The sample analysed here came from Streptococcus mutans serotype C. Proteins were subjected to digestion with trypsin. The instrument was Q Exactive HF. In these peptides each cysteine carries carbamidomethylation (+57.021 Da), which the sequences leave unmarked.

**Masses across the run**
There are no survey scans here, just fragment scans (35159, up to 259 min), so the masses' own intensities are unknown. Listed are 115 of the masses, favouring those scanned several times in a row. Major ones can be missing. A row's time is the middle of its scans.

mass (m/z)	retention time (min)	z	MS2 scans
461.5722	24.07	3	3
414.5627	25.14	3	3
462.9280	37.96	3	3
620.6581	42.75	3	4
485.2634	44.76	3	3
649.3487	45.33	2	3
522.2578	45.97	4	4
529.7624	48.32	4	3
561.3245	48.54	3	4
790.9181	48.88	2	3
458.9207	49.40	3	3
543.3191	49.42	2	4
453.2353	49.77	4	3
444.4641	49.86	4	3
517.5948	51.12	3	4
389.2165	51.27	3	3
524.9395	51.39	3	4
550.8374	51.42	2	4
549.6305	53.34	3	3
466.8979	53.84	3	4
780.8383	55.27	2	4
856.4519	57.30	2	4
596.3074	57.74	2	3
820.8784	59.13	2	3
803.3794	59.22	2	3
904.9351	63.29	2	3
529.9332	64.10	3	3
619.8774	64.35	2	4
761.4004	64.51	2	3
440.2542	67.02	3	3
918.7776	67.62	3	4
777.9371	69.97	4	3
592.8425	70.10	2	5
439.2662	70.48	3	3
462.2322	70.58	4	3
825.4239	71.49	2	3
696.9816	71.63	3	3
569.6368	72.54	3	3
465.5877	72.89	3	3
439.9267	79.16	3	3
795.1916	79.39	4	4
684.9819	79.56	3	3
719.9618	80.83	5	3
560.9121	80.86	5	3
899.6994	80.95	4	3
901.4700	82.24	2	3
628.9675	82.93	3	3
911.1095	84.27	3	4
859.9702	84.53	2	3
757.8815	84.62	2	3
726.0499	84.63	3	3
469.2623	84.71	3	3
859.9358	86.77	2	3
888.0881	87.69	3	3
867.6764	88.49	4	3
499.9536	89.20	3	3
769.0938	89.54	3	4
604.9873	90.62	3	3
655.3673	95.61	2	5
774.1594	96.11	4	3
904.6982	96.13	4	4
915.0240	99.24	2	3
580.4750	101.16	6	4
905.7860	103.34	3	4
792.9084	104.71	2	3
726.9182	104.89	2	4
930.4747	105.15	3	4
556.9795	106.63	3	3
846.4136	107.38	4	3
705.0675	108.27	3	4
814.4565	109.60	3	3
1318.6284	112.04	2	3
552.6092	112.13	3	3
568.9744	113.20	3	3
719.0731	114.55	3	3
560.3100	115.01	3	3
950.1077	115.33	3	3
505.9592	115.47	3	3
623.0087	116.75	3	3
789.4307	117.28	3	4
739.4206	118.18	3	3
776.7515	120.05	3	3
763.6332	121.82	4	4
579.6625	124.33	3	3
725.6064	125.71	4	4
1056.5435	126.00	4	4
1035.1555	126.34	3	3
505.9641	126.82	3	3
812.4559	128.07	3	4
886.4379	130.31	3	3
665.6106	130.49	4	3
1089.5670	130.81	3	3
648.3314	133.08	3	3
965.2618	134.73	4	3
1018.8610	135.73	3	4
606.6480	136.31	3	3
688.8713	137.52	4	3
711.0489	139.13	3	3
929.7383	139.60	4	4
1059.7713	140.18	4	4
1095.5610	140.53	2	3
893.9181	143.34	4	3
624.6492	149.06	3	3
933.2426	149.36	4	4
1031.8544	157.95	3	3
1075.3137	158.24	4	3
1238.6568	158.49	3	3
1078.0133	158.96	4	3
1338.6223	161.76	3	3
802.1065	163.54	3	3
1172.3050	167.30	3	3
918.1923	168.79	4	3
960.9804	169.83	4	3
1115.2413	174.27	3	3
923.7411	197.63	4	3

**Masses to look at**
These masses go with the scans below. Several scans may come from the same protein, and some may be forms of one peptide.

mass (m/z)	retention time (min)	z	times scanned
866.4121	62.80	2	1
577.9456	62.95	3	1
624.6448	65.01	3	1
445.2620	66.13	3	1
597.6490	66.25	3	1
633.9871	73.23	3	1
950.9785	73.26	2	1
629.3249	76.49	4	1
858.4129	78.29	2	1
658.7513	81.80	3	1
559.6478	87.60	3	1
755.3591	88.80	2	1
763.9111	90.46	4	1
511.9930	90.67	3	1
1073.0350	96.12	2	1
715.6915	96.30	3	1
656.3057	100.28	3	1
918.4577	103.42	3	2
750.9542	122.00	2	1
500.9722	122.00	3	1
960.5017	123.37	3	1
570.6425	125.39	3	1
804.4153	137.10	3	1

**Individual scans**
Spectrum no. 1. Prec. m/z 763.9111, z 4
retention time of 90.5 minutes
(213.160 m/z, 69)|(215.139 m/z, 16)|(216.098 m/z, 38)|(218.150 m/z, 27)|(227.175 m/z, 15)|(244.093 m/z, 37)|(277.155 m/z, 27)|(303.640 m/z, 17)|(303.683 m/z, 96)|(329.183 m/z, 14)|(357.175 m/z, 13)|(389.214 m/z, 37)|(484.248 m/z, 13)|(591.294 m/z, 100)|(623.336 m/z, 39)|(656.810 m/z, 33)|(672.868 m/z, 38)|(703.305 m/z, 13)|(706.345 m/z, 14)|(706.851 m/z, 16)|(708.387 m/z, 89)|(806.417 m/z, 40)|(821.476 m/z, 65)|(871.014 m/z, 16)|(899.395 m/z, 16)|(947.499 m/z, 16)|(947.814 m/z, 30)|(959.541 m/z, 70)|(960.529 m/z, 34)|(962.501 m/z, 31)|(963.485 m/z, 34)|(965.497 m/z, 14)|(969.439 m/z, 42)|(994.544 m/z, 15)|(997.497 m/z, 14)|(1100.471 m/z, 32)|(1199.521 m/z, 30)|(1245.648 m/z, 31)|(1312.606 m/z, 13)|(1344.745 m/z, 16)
Interpreted peaks: b(2) (213.16), internal NT (216.10), y(2) (218.15), internal IL (227.18), y(7)-NH3++ (329.18), y(4) (389.21), b(9)++ (484.25), b(11)++ (591.29), y(12)++ (623.34), b(12)++ (656.81), y(13)++ (672.87), b(13)++ (706.35), b(13)++ 13C (706.85), y(14)++ (708.39), y(16)++ (821.48), y(17)++ (871.01), y(27)+++ (947.50), y(12) (1245.65), b(12) (1312.61), y(13) (1344.75)
Proposed peptides:
* IVTDKASHDVDMVILAVGFRPNTALGNAK	90%
Protein: NADH oxidase (Q54453)

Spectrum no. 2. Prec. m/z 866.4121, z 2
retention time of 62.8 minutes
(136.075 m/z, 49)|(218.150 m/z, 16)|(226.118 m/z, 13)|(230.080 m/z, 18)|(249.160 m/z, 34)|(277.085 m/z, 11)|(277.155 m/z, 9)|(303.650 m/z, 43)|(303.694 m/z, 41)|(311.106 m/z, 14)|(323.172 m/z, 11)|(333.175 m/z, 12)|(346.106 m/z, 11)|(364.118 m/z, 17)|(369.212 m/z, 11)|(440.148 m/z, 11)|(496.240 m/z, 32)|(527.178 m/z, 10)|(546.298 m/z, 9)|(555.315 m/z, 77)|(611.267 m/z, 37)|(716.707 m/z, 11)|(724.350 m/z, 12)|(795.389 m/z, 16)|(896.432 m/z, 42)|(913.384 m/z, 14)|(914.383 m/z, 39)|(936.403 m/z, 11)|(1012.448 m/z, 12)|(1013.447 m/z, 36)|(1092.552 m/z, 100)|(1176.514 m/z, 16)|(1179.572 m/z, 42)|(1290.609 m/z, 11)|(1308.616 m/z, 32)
Interpreted peaks: imm Y (136.08), y(2) (218.15), a(2) (249.16), internal M[+15.9949]E (277.09), b(2) (277.16), internal YM[+15.9949] (311.11), y(3) (333.18), internal M[+15.9949]ES-H2O (346.11), internal M[+15.9949]ES (364.12), internal PVTA (369.21), internal YM[+15.9949]E (440.15), y(4) (496.24), internal YM[+15.9949]ES (527.18), y(5) (611.27), y(6) (724.35), y(7) (795.39), y(8) (896.43), y(10) (1092.55), y(11) (1179.57), y(12)-H2O (1290.61), y(12) (1308.62)
Proposed peptides:
* IYM[+15.9949]ESPVTAIDYDAK	99%
Protein: NADH oxidase (Q54453)

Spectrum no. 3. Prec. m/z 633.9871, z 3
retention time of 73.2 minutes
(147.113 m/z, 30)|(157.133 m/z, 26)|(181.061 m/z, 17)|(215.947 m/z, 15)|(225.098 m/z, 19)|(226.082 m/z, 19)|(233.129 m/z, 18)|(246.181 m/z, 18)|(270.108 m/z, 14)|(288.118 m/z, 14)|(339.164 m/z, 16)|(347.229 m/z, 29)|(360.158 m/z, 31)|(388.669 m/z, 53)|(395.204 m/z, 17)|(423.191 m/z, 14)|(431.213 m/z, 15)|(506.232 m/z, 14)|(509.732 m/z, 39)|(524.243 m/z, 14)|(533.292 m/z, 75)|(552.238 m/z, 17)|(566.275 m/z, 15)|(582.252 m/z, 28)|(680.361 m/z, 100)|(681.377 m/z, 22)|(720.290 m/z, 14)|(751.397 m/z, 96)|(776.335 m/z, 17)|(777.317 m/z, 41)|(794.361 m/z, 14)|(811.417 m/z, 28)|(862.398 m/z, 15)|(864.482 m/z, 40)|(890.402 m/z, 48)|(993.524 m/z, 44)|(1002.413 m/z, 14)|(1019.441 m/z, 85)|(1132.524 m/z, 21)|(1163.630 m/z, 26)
Interpreted peaks: y(1) (147.11), b(2)-H2O (225.10), b(2)-NH3 (226.08), y(2) (246.18), internal GET-H2O (270.11), internal GET (288.12), b(3)-NH3 (339.16), y(3) (347.23), b(6)-H2O++ (360.16), b(7)-H2O++ (388.67), b(9)-H2O++ (509.73), y(5) (533.29), b(10)-H2O++ (566.28), b(5)-H2O (582.25), y(6) (680.36), b(6)-NH3 (720.29), y(7) (751.40), b(7)-H2O (776.34), b(7)-NH3 (777.32), y(8) (864.48), b(8)-NH3 (890.40), y(9) (993.52), b(9)-NH3 (1019.44), b(10)-NH3 (1132.52), y(11) (1163.63)
Proposed peptides:
* QNLEDHGIELAFGETVK	99%
Protein: NADH oxidase (Q54453)

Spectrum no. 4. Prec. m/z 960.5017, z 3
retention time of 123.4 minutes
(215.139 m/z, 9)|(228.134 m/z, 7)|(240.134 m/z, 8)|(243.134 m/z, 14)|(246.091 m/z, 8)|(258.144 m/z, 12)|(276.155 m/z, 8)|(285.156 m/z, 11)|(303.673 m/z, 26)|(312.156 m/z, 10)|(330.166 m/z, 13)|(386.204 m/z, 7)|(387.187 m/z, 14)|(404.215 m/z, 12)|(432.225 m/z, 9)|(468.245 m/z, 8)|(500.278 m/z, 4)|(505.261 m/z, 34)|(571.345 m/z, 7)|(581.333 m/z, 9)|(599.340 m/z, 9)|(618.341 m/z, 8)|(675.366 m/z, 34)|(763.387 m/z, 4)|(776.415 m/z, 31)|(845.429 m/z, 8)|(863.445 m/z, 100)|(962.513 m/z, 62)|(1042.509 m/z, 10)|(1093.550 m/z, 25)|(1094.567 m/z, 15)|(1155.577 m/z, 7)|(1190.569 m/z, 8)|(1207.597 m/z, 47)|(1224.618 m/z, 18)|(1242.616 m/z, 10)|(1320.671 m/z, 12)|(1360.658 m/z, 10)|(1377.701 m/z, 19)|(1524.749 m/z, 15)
Interpreted peaks: a(2) (215.14), internal VQ (228.13), b(2) (243.13), internal NM (246.09), y(2)-H2O (258.14), y(2) (276.16), internal GVQ (285.16), b(3)-H2O (312.16), b(3) (330.17), y(3)-H2O (386.20), y(3)-NH3 (387.19), y(3) (404.22), y(8)++ (432.23), b(5) (500.28), y(4) (505.26), a(6) (571.35), b(6)-H2O (581.33), b(6) (599.34), y(5) (618.34), y(6) (675.37), y(7) (776.42), y(8)-H2O (845.43), y(8) (863.45), y(9) (962.51), b(11) (1042.51), y(10) (1093.55), y(11)-NH3 (1190.57), y(11) (1207.60), b(13)-H2O (1224.62), b(13) (1242.62), y(12) (1320.67), y(13)-NH3 (1360.66), y(13) (1377.70), y(14) (1524.75)
Proposed peptides:
* LESLGVQGSNGISIFGLNMVSTGLTQEK	99%
Protein: NADH oxidase (Q54453)

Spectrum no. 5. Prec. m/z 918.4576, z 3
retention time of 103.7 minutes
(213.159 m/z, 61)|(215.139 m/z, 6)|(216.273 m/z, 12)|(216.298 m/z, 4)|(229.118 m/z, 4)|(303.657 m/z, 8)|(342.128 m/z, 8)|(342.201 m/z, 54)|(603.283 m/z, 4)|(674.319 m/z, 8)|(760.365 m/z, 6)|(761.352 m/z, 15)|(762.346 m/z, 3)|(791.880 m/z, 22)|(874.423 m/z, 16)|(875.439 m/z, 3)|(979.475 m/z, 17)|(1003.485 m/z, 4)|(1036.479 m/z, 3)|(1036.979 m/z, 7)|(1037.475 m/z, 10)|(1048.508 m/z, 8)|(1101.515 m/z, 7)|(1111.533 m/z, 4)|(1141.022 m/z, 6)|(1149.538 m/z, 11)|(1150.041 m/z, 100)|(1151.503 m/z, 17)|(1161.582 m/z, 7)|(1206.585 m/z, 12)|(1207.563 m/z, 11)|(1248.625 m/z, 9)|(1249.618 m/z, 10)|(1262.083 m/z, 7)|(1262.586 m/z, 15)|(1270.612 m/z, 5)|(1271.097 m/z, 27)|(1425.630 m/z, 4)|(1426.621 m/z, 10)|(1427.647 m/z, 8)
Interpreted peaks: none
Proposed peptides: no reliable match

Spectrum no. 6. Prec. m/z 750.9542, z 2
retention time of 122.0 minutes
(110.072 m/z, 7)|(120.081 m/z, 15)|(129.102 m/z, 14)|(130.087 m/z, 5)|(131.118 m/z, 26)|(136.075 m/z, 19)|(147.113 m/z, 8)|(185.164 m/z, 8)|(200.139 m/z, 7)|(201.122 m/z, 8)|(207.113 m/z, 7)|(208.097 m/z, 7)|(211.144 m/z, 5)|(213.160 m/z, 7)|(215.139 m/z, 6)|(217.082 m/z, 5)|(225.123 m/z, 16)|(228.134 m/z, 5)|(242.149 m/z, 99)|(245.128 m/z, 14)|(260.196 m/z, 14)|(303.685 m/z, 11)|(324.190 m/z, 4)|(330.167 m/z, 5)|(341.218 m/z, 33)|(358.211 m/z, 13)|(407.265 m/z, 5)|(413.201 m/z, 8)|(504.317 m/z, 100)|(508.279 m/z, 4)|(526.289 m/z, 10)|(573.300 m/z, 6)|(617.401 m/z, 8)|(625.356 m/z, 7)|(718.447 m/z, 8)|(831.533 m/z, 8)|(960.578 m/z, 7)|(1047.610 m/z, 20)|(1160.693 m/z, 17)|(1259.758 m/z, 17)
Interpreted peaks: imm F (120.08), y(1)-H2O (129.10), y(1)-NH3 (130.09), y(1) (147.11), internal VL-CO (185.16), internal QV-CO (200.14), internal LS (201.12), internal IP (211.14), internal VL (213.16), internal LT (215.14), internal SE (217.08), b(2)-NH3 (225.12), internal QV (228.13), b(2) (242.15), internal PF (245.13), y(2) (260.20), b(3)-NH3 (324.19), internal LSE (330.17), b(3) (341.22), internal IPF (358.21), y(3) (407.27), y(4) (504.32), y(5) (617.40), y(6) (718.45), y(7) (831.53), y(8) (960.58), y(9) (1047.61), y(10) (1160.69), y(11) (1259.76)
Proposed peptides:
* LQVLSELTIPFLK	99%
Protein: Ribosomal RNA small subunit methyltransferase G (rsmG, Q93D95)

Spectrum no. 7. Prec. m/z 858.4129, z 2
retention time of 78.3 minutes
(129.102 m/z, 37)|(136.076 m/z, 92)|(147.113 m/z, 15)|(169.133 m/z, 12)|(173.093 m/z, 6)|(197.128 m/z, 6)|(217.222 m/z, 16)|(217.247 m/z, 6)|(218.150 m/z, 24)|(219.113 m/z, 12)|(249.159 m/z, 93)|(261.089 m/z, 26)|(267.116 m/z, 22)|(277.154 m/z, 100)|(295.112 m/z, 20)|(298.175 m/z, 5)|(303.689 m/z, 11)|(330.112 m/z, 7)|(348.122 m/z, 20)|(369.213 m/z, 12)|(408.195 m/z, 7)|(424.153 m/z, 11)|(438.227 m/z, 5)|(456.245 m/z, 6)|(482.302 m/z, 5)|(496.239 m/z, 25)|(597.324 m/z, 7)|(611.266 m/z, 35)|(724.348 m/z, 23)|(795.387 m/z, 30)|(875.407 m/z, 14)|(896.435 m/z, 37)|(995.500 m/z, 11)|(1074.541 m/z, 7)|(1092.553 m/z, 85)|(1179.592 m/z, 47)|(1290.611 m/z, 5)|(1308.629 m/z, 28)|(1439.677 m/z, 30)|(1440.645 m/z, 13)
Relative to scan 2, the neutral mass is about 16.00 Da lighter. Shared peaks include that scan's y(4), y(5), y(6), y(7), y(8), y(10), y(11) and y(12).
Interpreted peaks: y(1)-H2O (129.10), imm Y (136.08), y(1) (147.11), internal PV-CO (169.13), internal TA (173.09), internal PV (197.13), y(2) (218.15), a(2) (249.16), internal ME (261.09), internal YM-CO (267.12), b(2) (277.15), internal YM (295.11), internal PVT (298.18), internal MES-H2O (330.11), internal MES (348.12), internal PVTA (369.21), b(3) (408.20), internal YME (424.15), y(4) (496.24), internal PVTAID (597.32), y(5) (611.27), y(6) (724.35), y(7) (795.39), y(8) (896.44), y(9) (995.50), y(10)-H2O (1074.54), y(10) (1092.55), y(11) (1179.59), y(12)-H2O (1290.61), y(12) (1308.63), y(13) (1439.68)
Proposed peptides:
* IYMESPVTAIDYDAK	99%
Protein: NADH oxidase (Q54453)

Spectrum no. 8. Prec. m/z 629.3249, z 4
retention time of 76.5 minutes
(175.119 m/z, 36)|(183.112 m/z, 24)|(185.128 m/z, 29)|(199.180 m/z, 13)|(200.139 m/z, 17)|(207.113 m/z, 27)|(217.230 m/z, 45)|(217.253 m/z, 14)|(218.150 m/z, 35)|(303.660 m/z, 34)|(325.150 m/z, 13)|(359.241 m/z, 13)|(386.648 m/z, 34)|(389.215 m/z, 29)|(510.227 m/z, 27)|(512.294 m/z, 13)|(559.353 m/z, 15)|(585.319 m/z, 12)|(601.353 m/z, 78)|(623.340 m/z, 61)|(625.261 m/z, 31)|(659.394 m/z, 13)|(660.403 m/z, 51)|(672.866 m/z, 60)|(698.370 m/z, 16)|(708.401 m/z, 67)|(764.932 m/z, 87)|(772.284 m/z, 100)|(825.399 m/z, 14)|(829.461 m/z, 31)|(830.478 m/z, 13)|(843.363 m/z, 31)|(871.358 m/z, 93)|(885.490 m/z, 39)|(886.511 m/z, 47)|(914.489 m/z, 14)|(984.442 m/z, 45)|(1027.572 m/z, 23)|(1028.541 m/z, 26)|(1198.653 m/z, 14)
Interpreted peaks: internal LA (185.13), y(2)-H2O (200.14), y(2) (218.15), b(7)++ (386.65), y(4) (389.22), b(5) (510.23), y(10)-H2O++ (512.29), y(12)++ (623.34), b(6) (625.26), y(13)++ (672.87), y(14)++ (708.40), y(15)++ (764.93), b(7) (772.28), a(8) (843.36), b(8) (871.36), y(9) (885.49), b(9) (984.44)
Proposed peptides:
* ASHDVDM[+15.9949]VILAVGFRPNTALGNAK isolated at M+2	90%
Protein: NADH oxidase (Q54453)

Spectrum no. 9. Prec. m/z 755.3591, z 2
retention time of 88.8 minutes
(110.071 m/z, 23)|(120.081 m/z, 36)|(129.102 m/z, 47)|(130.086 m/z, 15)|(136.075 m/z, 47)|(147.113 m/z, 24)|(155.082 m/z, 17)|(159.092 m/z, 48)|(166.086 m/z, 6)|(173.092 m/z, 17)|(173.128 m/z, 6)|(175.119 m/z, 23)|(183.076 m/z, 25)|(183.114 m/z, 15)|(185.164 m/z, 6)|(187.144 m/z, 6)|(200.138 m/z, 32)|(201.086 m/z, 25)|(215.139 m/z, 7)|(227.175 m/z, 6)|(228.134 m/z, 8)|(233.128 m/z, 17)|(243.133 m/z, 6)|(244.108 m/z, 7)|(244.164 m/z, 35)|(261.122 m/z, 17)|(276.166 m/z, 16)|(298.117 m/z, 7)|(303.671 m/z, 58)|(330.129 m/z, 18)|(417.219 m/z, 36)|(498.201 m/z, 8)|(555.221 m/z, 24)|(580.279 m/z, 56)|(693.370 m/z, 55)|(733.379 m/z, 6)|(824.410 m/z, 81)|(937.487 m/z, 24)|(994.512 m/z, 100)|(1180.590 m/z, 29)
Interpreted peaks: imm Y (136.08), imm W (159.09), a(2) (173.09), y(1) (175.12), b(2)-H2O (183.08), b(2) (201.09), internal WG (244.11), b(3) (330.13), y(4) (417.22), b(4)-H2O (498.20), b(5)-H2O (555.22), y(5) (580.28), y(6) (693.37), y(7) (824.41), y(8) (937.49), y(9) (994.51), y(10) (1180.59)
Proposed peptides:
* EAEWGLMLYGNAR	99%
Protein: Cupin type-1 domain-containing protein (SMU_139, Q8DWC5)

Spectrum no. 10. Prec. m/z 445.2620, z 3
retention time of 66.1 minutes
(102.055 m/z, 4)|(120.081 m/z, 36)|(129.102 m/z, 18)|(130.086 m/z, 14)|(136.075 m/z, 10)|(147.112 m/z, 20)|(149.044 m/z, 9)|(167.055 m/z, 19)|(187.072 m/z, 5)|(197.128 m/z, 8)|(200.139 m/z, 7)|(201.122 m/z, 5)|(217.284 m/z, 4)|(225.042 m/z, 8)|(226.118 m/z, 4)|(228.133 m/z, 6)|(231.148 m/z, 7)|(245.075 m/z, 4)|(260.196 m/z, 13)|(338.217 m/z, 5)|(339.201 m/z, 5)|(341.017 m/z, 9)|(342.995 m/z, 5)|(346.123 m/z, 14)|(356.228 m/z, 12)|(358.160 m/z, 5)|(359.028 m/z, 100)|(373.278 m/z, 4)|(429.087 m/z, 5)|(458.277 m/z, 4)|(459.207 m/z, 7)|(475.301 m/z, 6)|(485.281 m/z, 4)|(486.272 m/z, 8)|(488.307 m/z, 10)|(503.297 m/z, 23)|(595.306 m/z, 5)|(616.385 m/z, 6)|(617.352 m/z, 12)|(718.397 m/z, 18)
Interpreted peaks: imm E (102.06), imm F (120.08), y(1)-H2O (129.10), y(1)-NH3 (130.09), y(1) (147.11), internal NI-CO (200.14), b(2)-NH3 (226.12), internal NI (228.13), internal ED (245.08), y(2) (260.20), b(3)-H2O (338.22), b(3)-NH3 (339.20), internal TED (346.12), b(3) (356.23), internal EDL (358.16), y(3) (373.28), internal LTED (459.21), a(4) (475.30), b(4)-H2O (485.28), b(4)-NH3 (486.27), y(4) (488.31), b(4) (503.30), b(5) (616.39), y(5) (617.35), y(6) (718.40)
Proposed peptides:
* KNIFLTEDLIK	99%
Protein: SMEK domain-containing protein (SMU_1773c, Q8DSK8)

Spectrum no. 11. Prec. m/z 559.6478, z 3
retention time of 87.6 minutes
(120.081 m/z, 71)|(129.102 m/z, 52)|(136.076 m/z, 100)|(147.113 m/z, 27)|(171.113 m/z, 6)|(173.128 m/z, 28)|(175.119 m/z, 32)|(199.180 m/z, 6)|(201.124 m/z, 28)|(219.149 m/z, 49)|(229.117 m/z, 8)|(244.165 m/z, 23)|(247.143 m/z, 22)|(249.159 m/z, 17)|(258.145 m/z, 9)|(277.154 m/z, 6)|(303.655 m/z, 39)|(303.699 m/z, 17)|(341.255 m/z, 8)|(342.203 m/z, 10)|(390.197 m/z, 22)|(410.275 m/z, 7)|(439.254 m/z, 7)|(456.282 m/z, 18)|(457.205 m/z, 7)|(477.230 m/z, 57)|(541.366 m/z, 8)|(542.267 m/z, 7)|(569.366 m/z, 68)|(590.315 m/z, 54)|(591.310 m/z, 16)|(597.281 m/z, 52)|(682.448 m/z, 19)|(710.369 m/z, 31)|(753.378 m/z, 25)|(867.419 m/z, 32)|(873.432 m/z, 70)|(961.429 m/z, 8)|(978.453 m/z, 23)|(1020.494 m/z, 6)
Interpreted peaks: y(1)-H2O (129.10), imm Y (136.08), y(1) (147.11), internal LS-CO (173.13), internal LS (201.12), internal LD (229.12), internal YL-CO (249.16), y(2)-H2O (258.15), internal YL (277.15), b(3) (341.26), internal LDI (342.20), y(3) (390.20), b(4)-NH3 (439.25), b(4) (456.28), y(4) (477.23), b(5) (569.37), y(5) (590.32), b(6) (682.45), y(6) (753.38), y(7) (867.42), y(8)-NH3 (978.45)
Proposed peptides:
* KVLDIIQNYLSNEK	99%
Protein: SMEK domain-containing protein (SMU_1773c, Q8DSK8)
Likely also present: VFYIGSMFR (2+, m/z 560.29): y(1) (175.12), b(2) (247.14), y(5) (597.28), y(6) (710.37), y(7) (873.43), y(8) (1020.49)

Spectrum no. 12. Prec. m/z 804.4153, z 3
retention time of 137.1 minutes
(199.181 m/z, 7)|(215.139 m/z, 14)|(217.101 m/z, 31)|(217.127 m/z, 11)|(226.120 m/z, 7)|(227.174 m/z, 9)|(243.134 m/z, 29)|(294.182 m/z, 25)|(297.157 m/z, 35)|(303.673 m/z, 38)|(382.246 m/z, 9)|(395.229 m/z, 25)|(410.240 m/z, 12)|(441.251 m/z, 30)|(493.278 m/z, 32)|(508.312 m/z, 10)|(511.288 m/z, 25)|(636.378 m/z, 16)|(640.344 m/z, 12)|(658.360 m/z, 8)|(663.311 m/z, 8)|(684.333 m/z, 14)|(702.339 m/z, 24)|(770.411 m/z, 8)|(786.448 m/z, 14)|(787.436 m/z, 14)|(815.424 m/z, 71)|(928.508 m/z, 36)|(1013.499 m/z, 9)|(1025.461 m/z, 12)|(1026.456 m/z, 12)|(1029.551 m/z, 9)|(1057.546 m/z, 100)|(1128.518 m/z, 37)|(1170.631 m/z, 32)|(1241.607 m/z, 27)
Interpreted peaks: internal IL-CO (199.18), internal EI-CO (215.14), internal IL (227.17), internal EI (243.13), y(2) (294.18), y(3) (441.25), b(6)-H2O (684.33), b(6) (702.34), y(6) (770.41), b(7) (815.42), b(8) (928.51), y(8) (1013.50), a(9) (1029.55), b(9) (1057.55), y(9) (1128.52), b(10) (1170.63), y(10) (1241.61)
Proposed peptides:
* REISESILEILDENSEIFFK	99%
Protein: SMEK domain-containing protein (SMU_1773c, Q8DSK8)

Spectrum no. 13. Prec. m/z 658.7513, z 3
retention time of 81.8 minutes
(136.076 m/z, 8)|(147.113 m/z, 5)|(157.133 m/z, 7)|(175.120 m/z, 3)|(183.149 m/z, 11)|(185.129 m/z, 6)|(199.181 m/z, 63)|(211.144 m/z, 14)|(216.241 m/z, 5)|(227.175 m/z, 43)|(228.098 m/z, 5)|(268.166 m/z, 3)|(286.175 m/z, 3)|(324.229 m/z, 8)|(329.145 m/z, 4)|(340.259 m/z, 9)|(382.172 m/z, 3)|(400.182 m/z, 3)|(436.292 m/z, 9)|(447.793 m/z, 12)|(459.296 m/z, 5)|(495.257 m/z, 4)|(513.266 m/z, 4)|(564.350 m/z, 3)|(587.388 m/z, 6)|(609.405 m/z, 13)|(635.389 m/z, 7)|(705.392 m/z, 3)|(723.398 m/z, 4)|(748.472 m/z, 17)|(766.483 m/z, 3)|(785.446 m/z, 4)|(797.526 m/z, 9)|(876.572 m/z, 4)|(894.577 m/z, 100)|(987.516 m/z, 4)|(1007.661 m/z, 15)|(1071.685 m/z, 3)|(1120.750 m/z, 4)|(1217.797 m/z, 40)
Interpreted peaks: y(1) (147.11), internal LA-CO (157.13), internal PI-CO (183.15), internal LA (185.13), a(2) (199.18), internal PI (211.14), b(2) (227.18), internal LAT-H2O (268.17), internal LAT (286.18), internal PIL (324.23), b(3) (340.26), internal PPIK (436.29), y(9)++ (447.79), y(5) (459.30), internal PPIKGA (564.35), y(6) (587.39), y(12)++ (609.41), y(8) (797.53), y(9) (894.58), y(10) (1007.66), y(11) (1120.75), y(12) (1217.80)
Proposed peptides:
* LILATGSTPILPPIKGAAIK	99%
Protein: NADH oxidase (Q54453)

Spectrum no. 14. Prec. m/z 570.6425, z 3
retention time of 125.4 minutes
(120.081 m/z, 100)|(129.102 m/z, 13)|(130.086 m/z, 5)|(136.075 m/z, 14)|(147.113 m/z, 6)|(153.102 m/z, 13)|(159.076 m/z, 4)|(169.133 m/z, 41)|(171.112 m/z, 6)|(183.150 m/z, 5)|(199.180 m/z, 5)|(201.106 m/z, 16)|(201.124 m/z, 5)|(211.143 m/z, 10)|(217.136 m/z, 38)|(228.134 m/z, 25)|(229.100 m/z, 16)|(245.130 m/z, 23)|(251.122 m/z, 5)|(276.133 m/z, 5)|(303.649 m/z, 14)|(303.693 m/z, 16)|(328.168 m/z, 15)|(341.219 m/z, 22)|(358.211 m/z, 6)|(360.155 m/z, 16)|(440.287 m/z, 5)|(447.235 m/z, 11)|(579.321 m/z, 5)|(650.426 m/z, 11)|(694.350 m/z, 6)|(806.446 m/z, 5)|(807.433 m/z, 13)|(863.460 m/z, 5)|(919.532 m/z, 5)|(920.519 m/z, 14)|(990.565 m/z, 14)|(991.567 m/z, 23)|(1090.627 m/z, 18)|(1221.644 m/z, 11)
Interpreted peaks: imm F (120.08), y(1)-H2O (129.10), y(1)-NH3 (130.09), imm Y (136.08), y(1) (147.11), b(2) (228.13), b(3) (341.22)
Proposed peptides:
* LNLLDNAVLAESFYK	40%
* none of these	60%
Protein: SMEK domain-containing protein (SMU_1773c, Q8DSK8), if the peptide is right

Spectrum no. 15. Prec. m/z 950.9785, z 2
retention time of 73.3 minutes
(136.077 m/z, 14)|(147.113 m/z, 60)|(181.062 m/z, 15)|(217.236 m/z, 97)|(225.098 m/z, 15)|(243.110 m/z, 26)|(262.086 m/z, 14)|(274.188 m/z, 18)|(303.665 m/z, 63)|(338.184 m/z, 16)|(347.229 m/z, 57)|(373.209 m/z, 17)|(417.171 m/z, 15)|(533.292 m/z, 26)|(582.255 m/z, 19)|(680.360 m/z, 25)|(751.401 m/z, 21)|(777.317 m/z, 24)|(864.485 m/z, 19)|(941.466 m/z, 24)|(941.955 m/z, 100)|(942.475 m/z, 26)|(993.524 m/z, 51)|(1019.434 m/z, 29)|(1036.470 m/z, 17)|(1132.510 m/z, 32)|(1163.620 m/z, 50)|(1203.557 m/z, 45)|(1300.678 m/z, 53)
Interpreted peaks: y(1) (147.11), b(2)-H2O (225.10), b(2) (243.11), b(3)-H2O (338.18), y(3) (347.23), y(5) (533.29), b(5)-H2O (582.26), y(6) (680.36), y(7) (751.40), b(7)-NH3 (777.32), y(8) (864.49), parent-H2O++ (941.47), parent-NH3++ (941.96), y(9) (993.52), b(9)-NH3 (1019.43), b(9) (1036.47), b(10)-NH3 (1132.51), y(11) (1163.62), b(11)-NH3 (1203.56), y(12) (1300.68)
Proposed peptides:
* QNLEDHGIELAFGETVK isolated at M+1	99%
Protein: NADH oxidase (Q54453)

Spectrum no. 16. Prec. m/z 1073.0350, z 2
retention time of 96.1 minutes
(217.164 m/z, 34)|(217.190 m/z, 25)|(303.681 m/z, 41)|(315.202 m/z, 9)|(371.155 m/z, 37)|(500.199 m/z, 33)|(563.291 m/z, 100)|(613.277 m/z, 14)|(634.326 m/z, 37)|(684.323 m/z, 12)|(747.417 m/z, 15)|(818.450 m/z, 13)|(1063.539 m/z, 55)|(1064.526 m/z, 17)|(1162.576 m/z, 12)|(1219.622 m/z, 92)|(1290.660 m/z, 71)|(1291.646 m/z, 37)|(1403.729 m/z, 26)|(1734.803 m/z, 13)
Interpreted peaks: internal PASD (371.16), internal PASDE (500.20), y(5) (563.29), b(6) (613.28), y(6) (634.33), y(7) (747.42), y(8) (818.45), y(10) (1063.54), parent-NH3++ (1064.53), y(12) (1219.62), y(13) (1290.66), y(14) (1403.73)
Proposed peptides:
* ELPASDELAGVNMALAPGAYR	90%
Protein: Cupin type-1 domain-containing protein (SMU_139, Q8DWC5)

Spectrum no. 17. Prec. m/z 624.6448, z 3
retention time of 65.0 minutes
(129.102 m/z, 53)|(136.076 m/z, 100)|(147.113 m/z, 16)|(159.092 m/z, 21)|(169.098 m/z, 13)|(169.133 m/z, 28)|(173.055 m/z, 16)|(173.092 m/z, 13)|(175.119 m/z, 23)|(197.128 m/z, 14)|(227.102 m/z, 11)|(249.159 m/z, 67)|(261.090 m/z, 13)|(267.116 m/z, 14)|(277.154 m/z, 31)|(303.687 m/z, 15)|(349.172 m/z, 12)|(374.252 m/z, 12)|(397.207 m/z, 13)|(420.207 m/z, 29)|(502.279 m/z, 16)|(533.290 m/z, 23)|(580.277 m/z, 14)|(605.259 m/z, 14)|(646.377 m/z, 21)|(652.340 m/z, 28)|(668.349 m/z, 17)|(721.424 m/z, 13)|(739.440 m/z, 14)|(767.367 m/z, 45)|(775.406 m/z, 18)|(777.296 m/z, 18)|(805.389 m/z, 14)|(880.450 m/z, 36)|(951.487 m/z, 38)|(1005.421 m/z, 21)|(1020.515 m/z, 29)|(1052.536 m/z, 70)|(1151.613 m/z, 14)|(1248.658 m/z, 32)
Relative to scan 7, this peptide measures about 156.10 Da heavier. The peaks in common include scan 7's b(2). Shifted by that mass: scan 7's y(2) to 374.25 (y(3) here), y(4) to 652.34 (y(5) here), y(5) to 767.37 (y(6) here), y(6) to 880.45 (y(7) here), y(7) to 951.49 (y(8) here).
Interpreted peaks: imm Y (136.08), internal PV-CO (169.13), internal TA (173.09), y(1) (175.12), internal PV (197.13), a(2) (249.16), internal ME (261.09), b(2) (277.15), y(3) (374.25), y(5) (652.34), y(12)++ (668.35), y(6) (767.37), y(7) (880.45), y(8) (951.49), y(9) (1052.54), y(10) (1151.61), y(11) (1248.66)
Proposed peptides:
* IYMESPVTAIDYDAKR	99%
Protein: NADH oxidase (Q54453)
Likely also present: KLPAVETLGSTEIIASDK (3+, m/z 624.68): y(1) (147.11), y(3) (349.17), y(4) (420.21), y(5) (533.29), y(6) (646.38), b(7) (739.44), y(10) (1020.52)

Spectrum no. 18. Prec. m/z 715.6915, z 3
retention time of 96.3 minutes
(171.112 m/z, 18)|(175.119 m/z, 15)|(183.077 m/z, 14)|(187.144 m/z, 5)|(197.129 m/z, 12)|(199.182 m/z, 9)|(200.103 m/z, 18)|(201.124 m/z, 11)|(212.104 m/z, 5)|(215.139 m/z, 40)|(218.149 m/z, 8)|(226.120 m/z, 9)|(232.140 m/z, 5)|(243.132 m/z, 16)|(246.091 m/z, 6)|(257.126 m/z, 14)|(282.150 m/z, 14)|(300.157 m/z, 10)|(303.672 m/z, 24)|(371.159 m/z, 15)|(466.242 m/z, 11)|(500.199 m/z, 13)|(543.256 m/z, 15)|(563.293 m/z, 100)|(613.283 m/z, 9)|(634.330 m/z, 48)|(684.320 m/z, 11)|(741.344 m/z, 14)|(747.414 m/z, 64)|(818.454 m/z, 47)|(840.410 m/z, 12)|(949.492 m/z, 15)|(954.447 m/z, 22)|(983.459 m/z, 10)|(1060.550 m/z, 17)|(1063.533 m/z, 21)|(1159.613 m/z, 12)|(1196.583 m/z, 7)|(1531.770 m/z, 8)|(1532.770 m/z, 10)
The same neutral mass as scan 16, at another charge and at about the same time. The peaks in common include scan 16's b(6), y(5), y(6), y(7), y(8) and y(10).
Interpreted peaks: y(1) (175.12), a(2) (215.14), internal APG (226.12), b(2) (243.13), internal NM (246.09), y(5)++ (282.15), internal PASD (371.16), y(4) (466.24), internal PASDE (500.20), y(5) (563.29), b(6) (613.28), y(6) (634.33), y(7) (747.41), y(8) (818.45), y(9) (949.49), b(10) (983.46), y(10) (1063.53), b(12) (1196.58), y(15) (1532.77)
Proposed peptides:
* ELPASDELAGVNMALAPGAYR	99%
Protein: Cupin type-1 domain-containing protein (SMU_139, Q8DWC5)

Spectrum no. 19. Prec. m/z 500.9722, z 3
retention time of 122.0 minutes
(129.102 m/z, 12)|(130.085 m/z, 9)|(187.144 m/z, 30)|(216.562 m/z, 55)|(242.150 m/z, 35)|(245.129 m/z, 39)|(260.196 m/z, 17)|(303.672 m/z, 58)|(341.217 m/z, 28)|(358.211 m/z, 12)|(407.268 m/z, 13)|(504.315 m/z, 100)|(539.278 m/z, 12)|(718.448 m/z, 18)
Same neutral mass as scan 6, in a different charge state and at about the same time. The peaks in common include that scan's b(2), b(3), y(2), y(3), y(4) and y(6).
Interpreted peaks: y(1)-H2O (129.10), y(1)-NH3 (130.09), b(2) (242.15), internal PF (245.13), y(2) (260.20), b(3) (341.22), internal IPF (358.21), y(3) (407.27), y(4) (504.32), y(6) (718.45)
Proposed peptides:
* LQVLSELTIPFLK	99%
Protein: Ribosomal RNA small subunit methyltransferase G (rsmG, Q93D95)

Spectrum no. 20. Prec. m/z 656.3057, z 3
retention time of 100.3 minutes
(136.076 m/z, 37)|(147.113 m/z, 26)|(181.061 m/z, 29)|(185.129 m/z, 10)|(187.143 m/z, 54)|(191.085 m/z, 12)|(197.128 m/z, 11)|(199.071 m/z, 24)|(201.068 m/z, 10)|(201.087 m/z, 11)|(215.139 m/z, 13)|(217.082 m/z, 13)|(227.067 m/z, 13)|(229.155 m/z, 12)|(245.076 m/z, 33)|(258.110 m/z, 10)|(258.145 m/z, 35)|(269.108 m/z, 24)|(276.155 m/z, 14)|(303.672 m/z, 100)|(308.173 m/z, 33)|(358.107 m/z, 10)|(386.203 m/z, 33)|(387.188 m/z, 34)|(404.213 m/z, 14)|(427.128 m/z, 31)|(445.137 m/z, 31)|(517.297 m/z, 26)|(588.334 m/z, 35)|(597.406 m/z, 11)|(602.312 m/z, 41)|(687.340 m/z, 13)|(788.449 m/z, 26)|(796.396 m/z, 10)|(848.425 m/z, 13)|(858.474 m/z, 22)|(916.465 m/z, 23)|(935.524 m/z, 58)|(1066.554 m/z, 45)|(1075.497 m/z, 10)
Interpreted peaks: y(1) (147.11), internal LA (185.13), a(2) (217.08), b(2)-H2O (227.07), b(2) (245.08), internal QE (258.11), y(2)-H2O (258.15), internal HM (269.11), y(2) (276.16), internal GIH (308.17), b(3)-H2O (358.11), y(3)-H2O (386.20), y(3)-NH3 (387.19), y(3) (404.21), b(4)-H2O (445.14), y(4) (517.30), y(5) (588.33), y(10)++ (602.31), y(7) (788.45), y(14)++ (796.40), y(8) (935.52), y(9) (1066.55)
Proposed peptides:
* EDMSMGIHMFSLAIQEK	99%
Protein: NADH oxidase (Q54453)

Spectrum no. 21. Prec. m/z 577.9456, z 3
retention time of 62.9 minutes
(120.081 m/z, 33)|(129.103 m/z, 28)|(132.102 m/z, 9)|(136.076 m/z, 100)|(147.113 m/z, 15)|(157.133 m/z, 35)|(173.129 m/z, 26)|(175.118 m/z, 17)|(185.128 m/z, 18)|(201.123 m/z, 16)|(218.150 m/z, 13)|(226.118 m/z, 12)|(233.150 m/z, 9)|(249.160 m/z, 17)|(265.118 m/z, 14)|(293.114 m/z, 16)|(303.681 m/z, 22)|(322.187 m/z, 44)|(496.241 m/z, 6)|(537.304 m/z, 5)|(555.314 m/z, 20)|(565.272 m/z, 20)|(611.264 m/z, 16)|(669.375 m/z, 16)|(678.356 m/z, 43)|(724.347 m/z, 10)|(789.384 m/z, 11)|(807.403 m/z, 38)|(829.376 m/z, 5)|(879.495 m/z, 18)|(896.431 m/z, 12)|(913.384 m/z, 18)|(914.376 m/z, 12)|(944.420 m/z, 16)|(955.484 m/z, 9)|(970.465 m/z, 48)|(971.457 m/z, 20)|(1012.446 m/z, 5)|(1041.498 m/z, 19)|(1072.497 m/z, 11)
Same neutral mass as scan 2, at another charge and at about the same time. Shared peaks include that scan's y(2), y(4), y(5), y(6) and y(8).
Interpreted peaks: y(1)-H2O (129.10), imm Y (136.08), y(1) (147.11), y(2)-NH3 (201.12), y(2) (218.15), a(2) (249.16), y(4) (496.24), y(5) (611.26), y(6) (724.35), y(8) (896.43)
Proposed peptides:
* IYM[+15.9949]ESPVTAIDYDAK	90%
Protein: NADH oxidase (Q54453)

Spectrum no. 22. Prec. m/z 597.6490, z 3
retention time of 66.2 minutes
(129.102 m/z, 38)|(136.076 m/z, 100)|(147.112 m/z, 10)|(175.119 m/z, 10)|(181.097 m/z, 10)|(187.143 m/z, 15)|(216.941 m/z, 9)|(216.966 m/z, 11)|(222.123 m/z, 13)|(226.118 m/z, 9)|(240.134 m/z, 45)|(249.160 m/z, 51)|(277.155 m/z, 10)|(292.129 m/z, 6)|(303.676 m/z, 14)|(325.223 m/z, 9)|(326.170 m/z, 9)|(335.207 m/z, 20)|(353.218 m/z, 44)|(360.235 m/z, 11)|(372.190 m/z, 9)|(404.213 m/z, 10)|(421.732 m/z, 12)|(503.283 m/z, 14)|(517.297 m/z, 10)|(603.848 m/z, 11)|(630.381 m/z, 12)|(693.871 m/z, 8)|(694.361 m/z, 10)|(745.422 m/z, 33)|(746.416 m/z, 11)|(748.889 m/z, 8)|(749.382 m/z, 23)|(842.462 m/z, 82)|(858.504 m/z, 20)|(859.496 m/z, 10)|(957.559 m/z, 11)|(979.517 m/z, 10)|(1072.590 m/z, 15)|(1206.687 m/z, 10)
Interpreted peaks: y(1)-H2O (129.10), imm Y (136.08), y(1) (147.11), a(2) (249.16), b(2) (277.16), internal YQ (292.13), y(3)-H2O (372.19), y(4) (503.28), y(12)++ (693.87), y(6) (745.42), y(13)-H2O++ (748.89), y(13)-NH3++ (749.38), y(7) (858.50), y(8) (957.56), y(9) (1072.59)
Proposed peptides:
* LYQNAEDVINKLQDK	99%
Protein: NADH oxidase (Q54453)

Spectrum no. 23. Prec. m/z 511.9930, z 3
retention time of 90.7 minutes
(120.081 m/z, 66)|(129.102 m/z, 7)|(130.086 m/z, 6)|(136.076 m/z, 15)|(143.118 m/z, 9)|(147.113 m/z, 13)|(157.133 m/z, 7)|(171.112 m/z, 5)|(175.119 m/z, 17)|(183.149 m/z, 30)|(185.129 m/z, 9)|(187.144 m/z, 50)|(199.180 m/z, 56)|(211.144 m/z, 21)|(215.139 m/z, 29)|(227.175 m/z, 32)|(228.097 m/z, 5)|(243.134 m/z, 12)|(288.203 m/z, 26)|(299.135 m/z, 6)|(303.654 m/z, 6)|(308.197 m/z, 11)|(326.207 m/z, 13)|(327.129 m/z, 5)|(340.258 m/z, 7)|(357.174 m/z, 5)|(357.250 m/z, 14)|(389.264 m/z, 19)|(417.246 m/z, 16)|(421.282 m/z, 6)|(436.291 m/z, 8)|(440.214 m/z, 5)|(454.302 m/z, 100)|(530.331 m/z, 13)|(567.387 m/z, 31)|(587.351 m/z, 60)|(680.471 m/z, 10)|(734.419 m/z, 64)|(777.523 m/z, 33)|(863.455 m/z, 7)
Relative to scan 13, the neutral mass is about 440.27 Da lighter. Recurring here: that scan's b(2), b(3) and y(1). Shifted by that mass: scan 13's y(8) to 357.25 (y(3) here), y(9) to 454.30 (y(4) here), y(10) to 567.39 (y(5) here), y(11) to 680.47 (y(6) here), y(12) to 777.52 (y(7) here).
Interpreted peaks: y(1)-H2O (129.10), y(1)-NH3 (130.09), y(1) (147.11), a(2) (199.18), b(2) (227.18), internal LPP (308.20), b(3) (340.26), y(3) (357.25), y(7)++ (389.26), internal PILP (421.28), y(4)-H2O (436.29), y(4) (454.30), y(5) (567.39), y(6) (680.47), y(7) (777.52)
Proposed peptides:
* LILATGSTPILPPIK	99%
Protein: NADH oxidase (Q54453)
Likely also present: TILENTEFGLELR (3+, m/z 512.28): y(1) (175.12), b(2) (215.14), y(2) (288.20), y(3) (417.25), y(4) (530.33), y(5) (587.35), y(6) (734.42)

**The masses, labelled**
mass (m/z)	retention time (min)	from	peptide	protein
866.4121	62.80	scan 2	IYM[+15.9949]ESPVTAIDYDAK	NADH oxidase (Q54453)
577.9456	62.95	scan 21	IYM[+15.9949]ESPVTAIDYDAK	NADH oxidase (Q54453)
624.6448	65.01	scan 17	IYMESPVTAIDYDAKR	NADH oxidase (Q54453)
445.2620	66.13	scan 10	KNIFLTEDLIK	SMEK domain-containing protein (Q8DSK8)
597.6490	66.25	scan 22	LYQNAEDVINKLQDK	NADH oxidase (Q54453)
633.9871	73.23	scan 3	QNLEDHGIELAFGETVK	NADH oxidase (Q54453)
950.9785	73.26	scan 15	QNLEDHGIELAFGETVK isolated at M+1	NADH oxidase (Q54453)
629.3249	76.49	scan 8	ASHDVDM[+15.9949]VILAVGFRPNTALGNAK isolated at M+2	NADH oxidase (Q54453)
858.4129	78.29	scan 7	IYMESPVTAIDYDAK	NADH oxidase (Q54453)
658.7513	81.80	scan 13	LILATGSTPILPPIKGAAIK	NADH oxidase (Q54453)
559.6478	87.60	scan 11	KVLDIIQNYLSNEK	SMEK domain-containing protein (Q8DSK8)
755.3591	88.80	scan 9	EAEWGLMLYGNAR	Cupin type-1 domain-containing protein (Q8DWC5)
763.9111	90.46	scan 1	IVTDKASHDVDMVILAVGFRPNTALGNAK	NADH oxidase (Q54453)
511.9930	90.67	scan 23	LILATGSTPILPPIK	NADH oxidase (Q54453)
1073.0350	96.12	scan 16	ELPASDELAGVNMALAPGAYR	Cupin type-1 domain-containing protein (Q8DWC5)
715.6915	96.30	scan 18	ELPASDELAGVNMALAPGAYR	Cupin type-1 domain-containing protein (Q8DWC5)
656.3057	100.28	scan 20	EDMSMGIHMFSLAIQEK	NADH oxidase (Q54453)
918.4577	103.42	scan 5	no label	-
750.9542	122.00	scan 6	LQVLSELTIPFLK	rsmG
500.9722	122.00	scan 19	LQVLSELTIPFLK	rsmG
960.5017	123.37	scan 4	LESLGVQGSNGISIFGLNMVSTGLTQEK	NADH oxidase (Q54453)
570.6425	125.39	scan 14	LNLLDNAVLAESFYK (only a guess)	SMEK domain-containing protein (Q8DSK8), if the peptide is right
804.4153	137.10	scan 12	REISESILEILDENSEIFFK	SMEK domain-containing protein (Q8DSK8)

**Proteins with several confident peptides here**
- Scans 1, 2, 3, 4, 7, 8, 13, 15, 17, 20, 21, 22 and 23: 10 peptides of NADH oxidase (Q54453). These scans cover residues 75-90, 107-126, 144-158, 212-228, 239-267, 331-358 and 409-425 of its 457 residues.
- Scans 9, 16 and 18: 2 peptides of Cupin type-1 domain-containing protein (SMU_139, Q8DWC5). These scans cover residues 73-93 and 100-112 of its 394 residues.
- Scans 10, 11 and 12: 3 peptides of SMEK domain-containing protein (SMU_1773c, Q8DSK8). These scans cover residues 147-157, 169-182 and 191-210 of its 311 residues. Scan 14 may belong here too.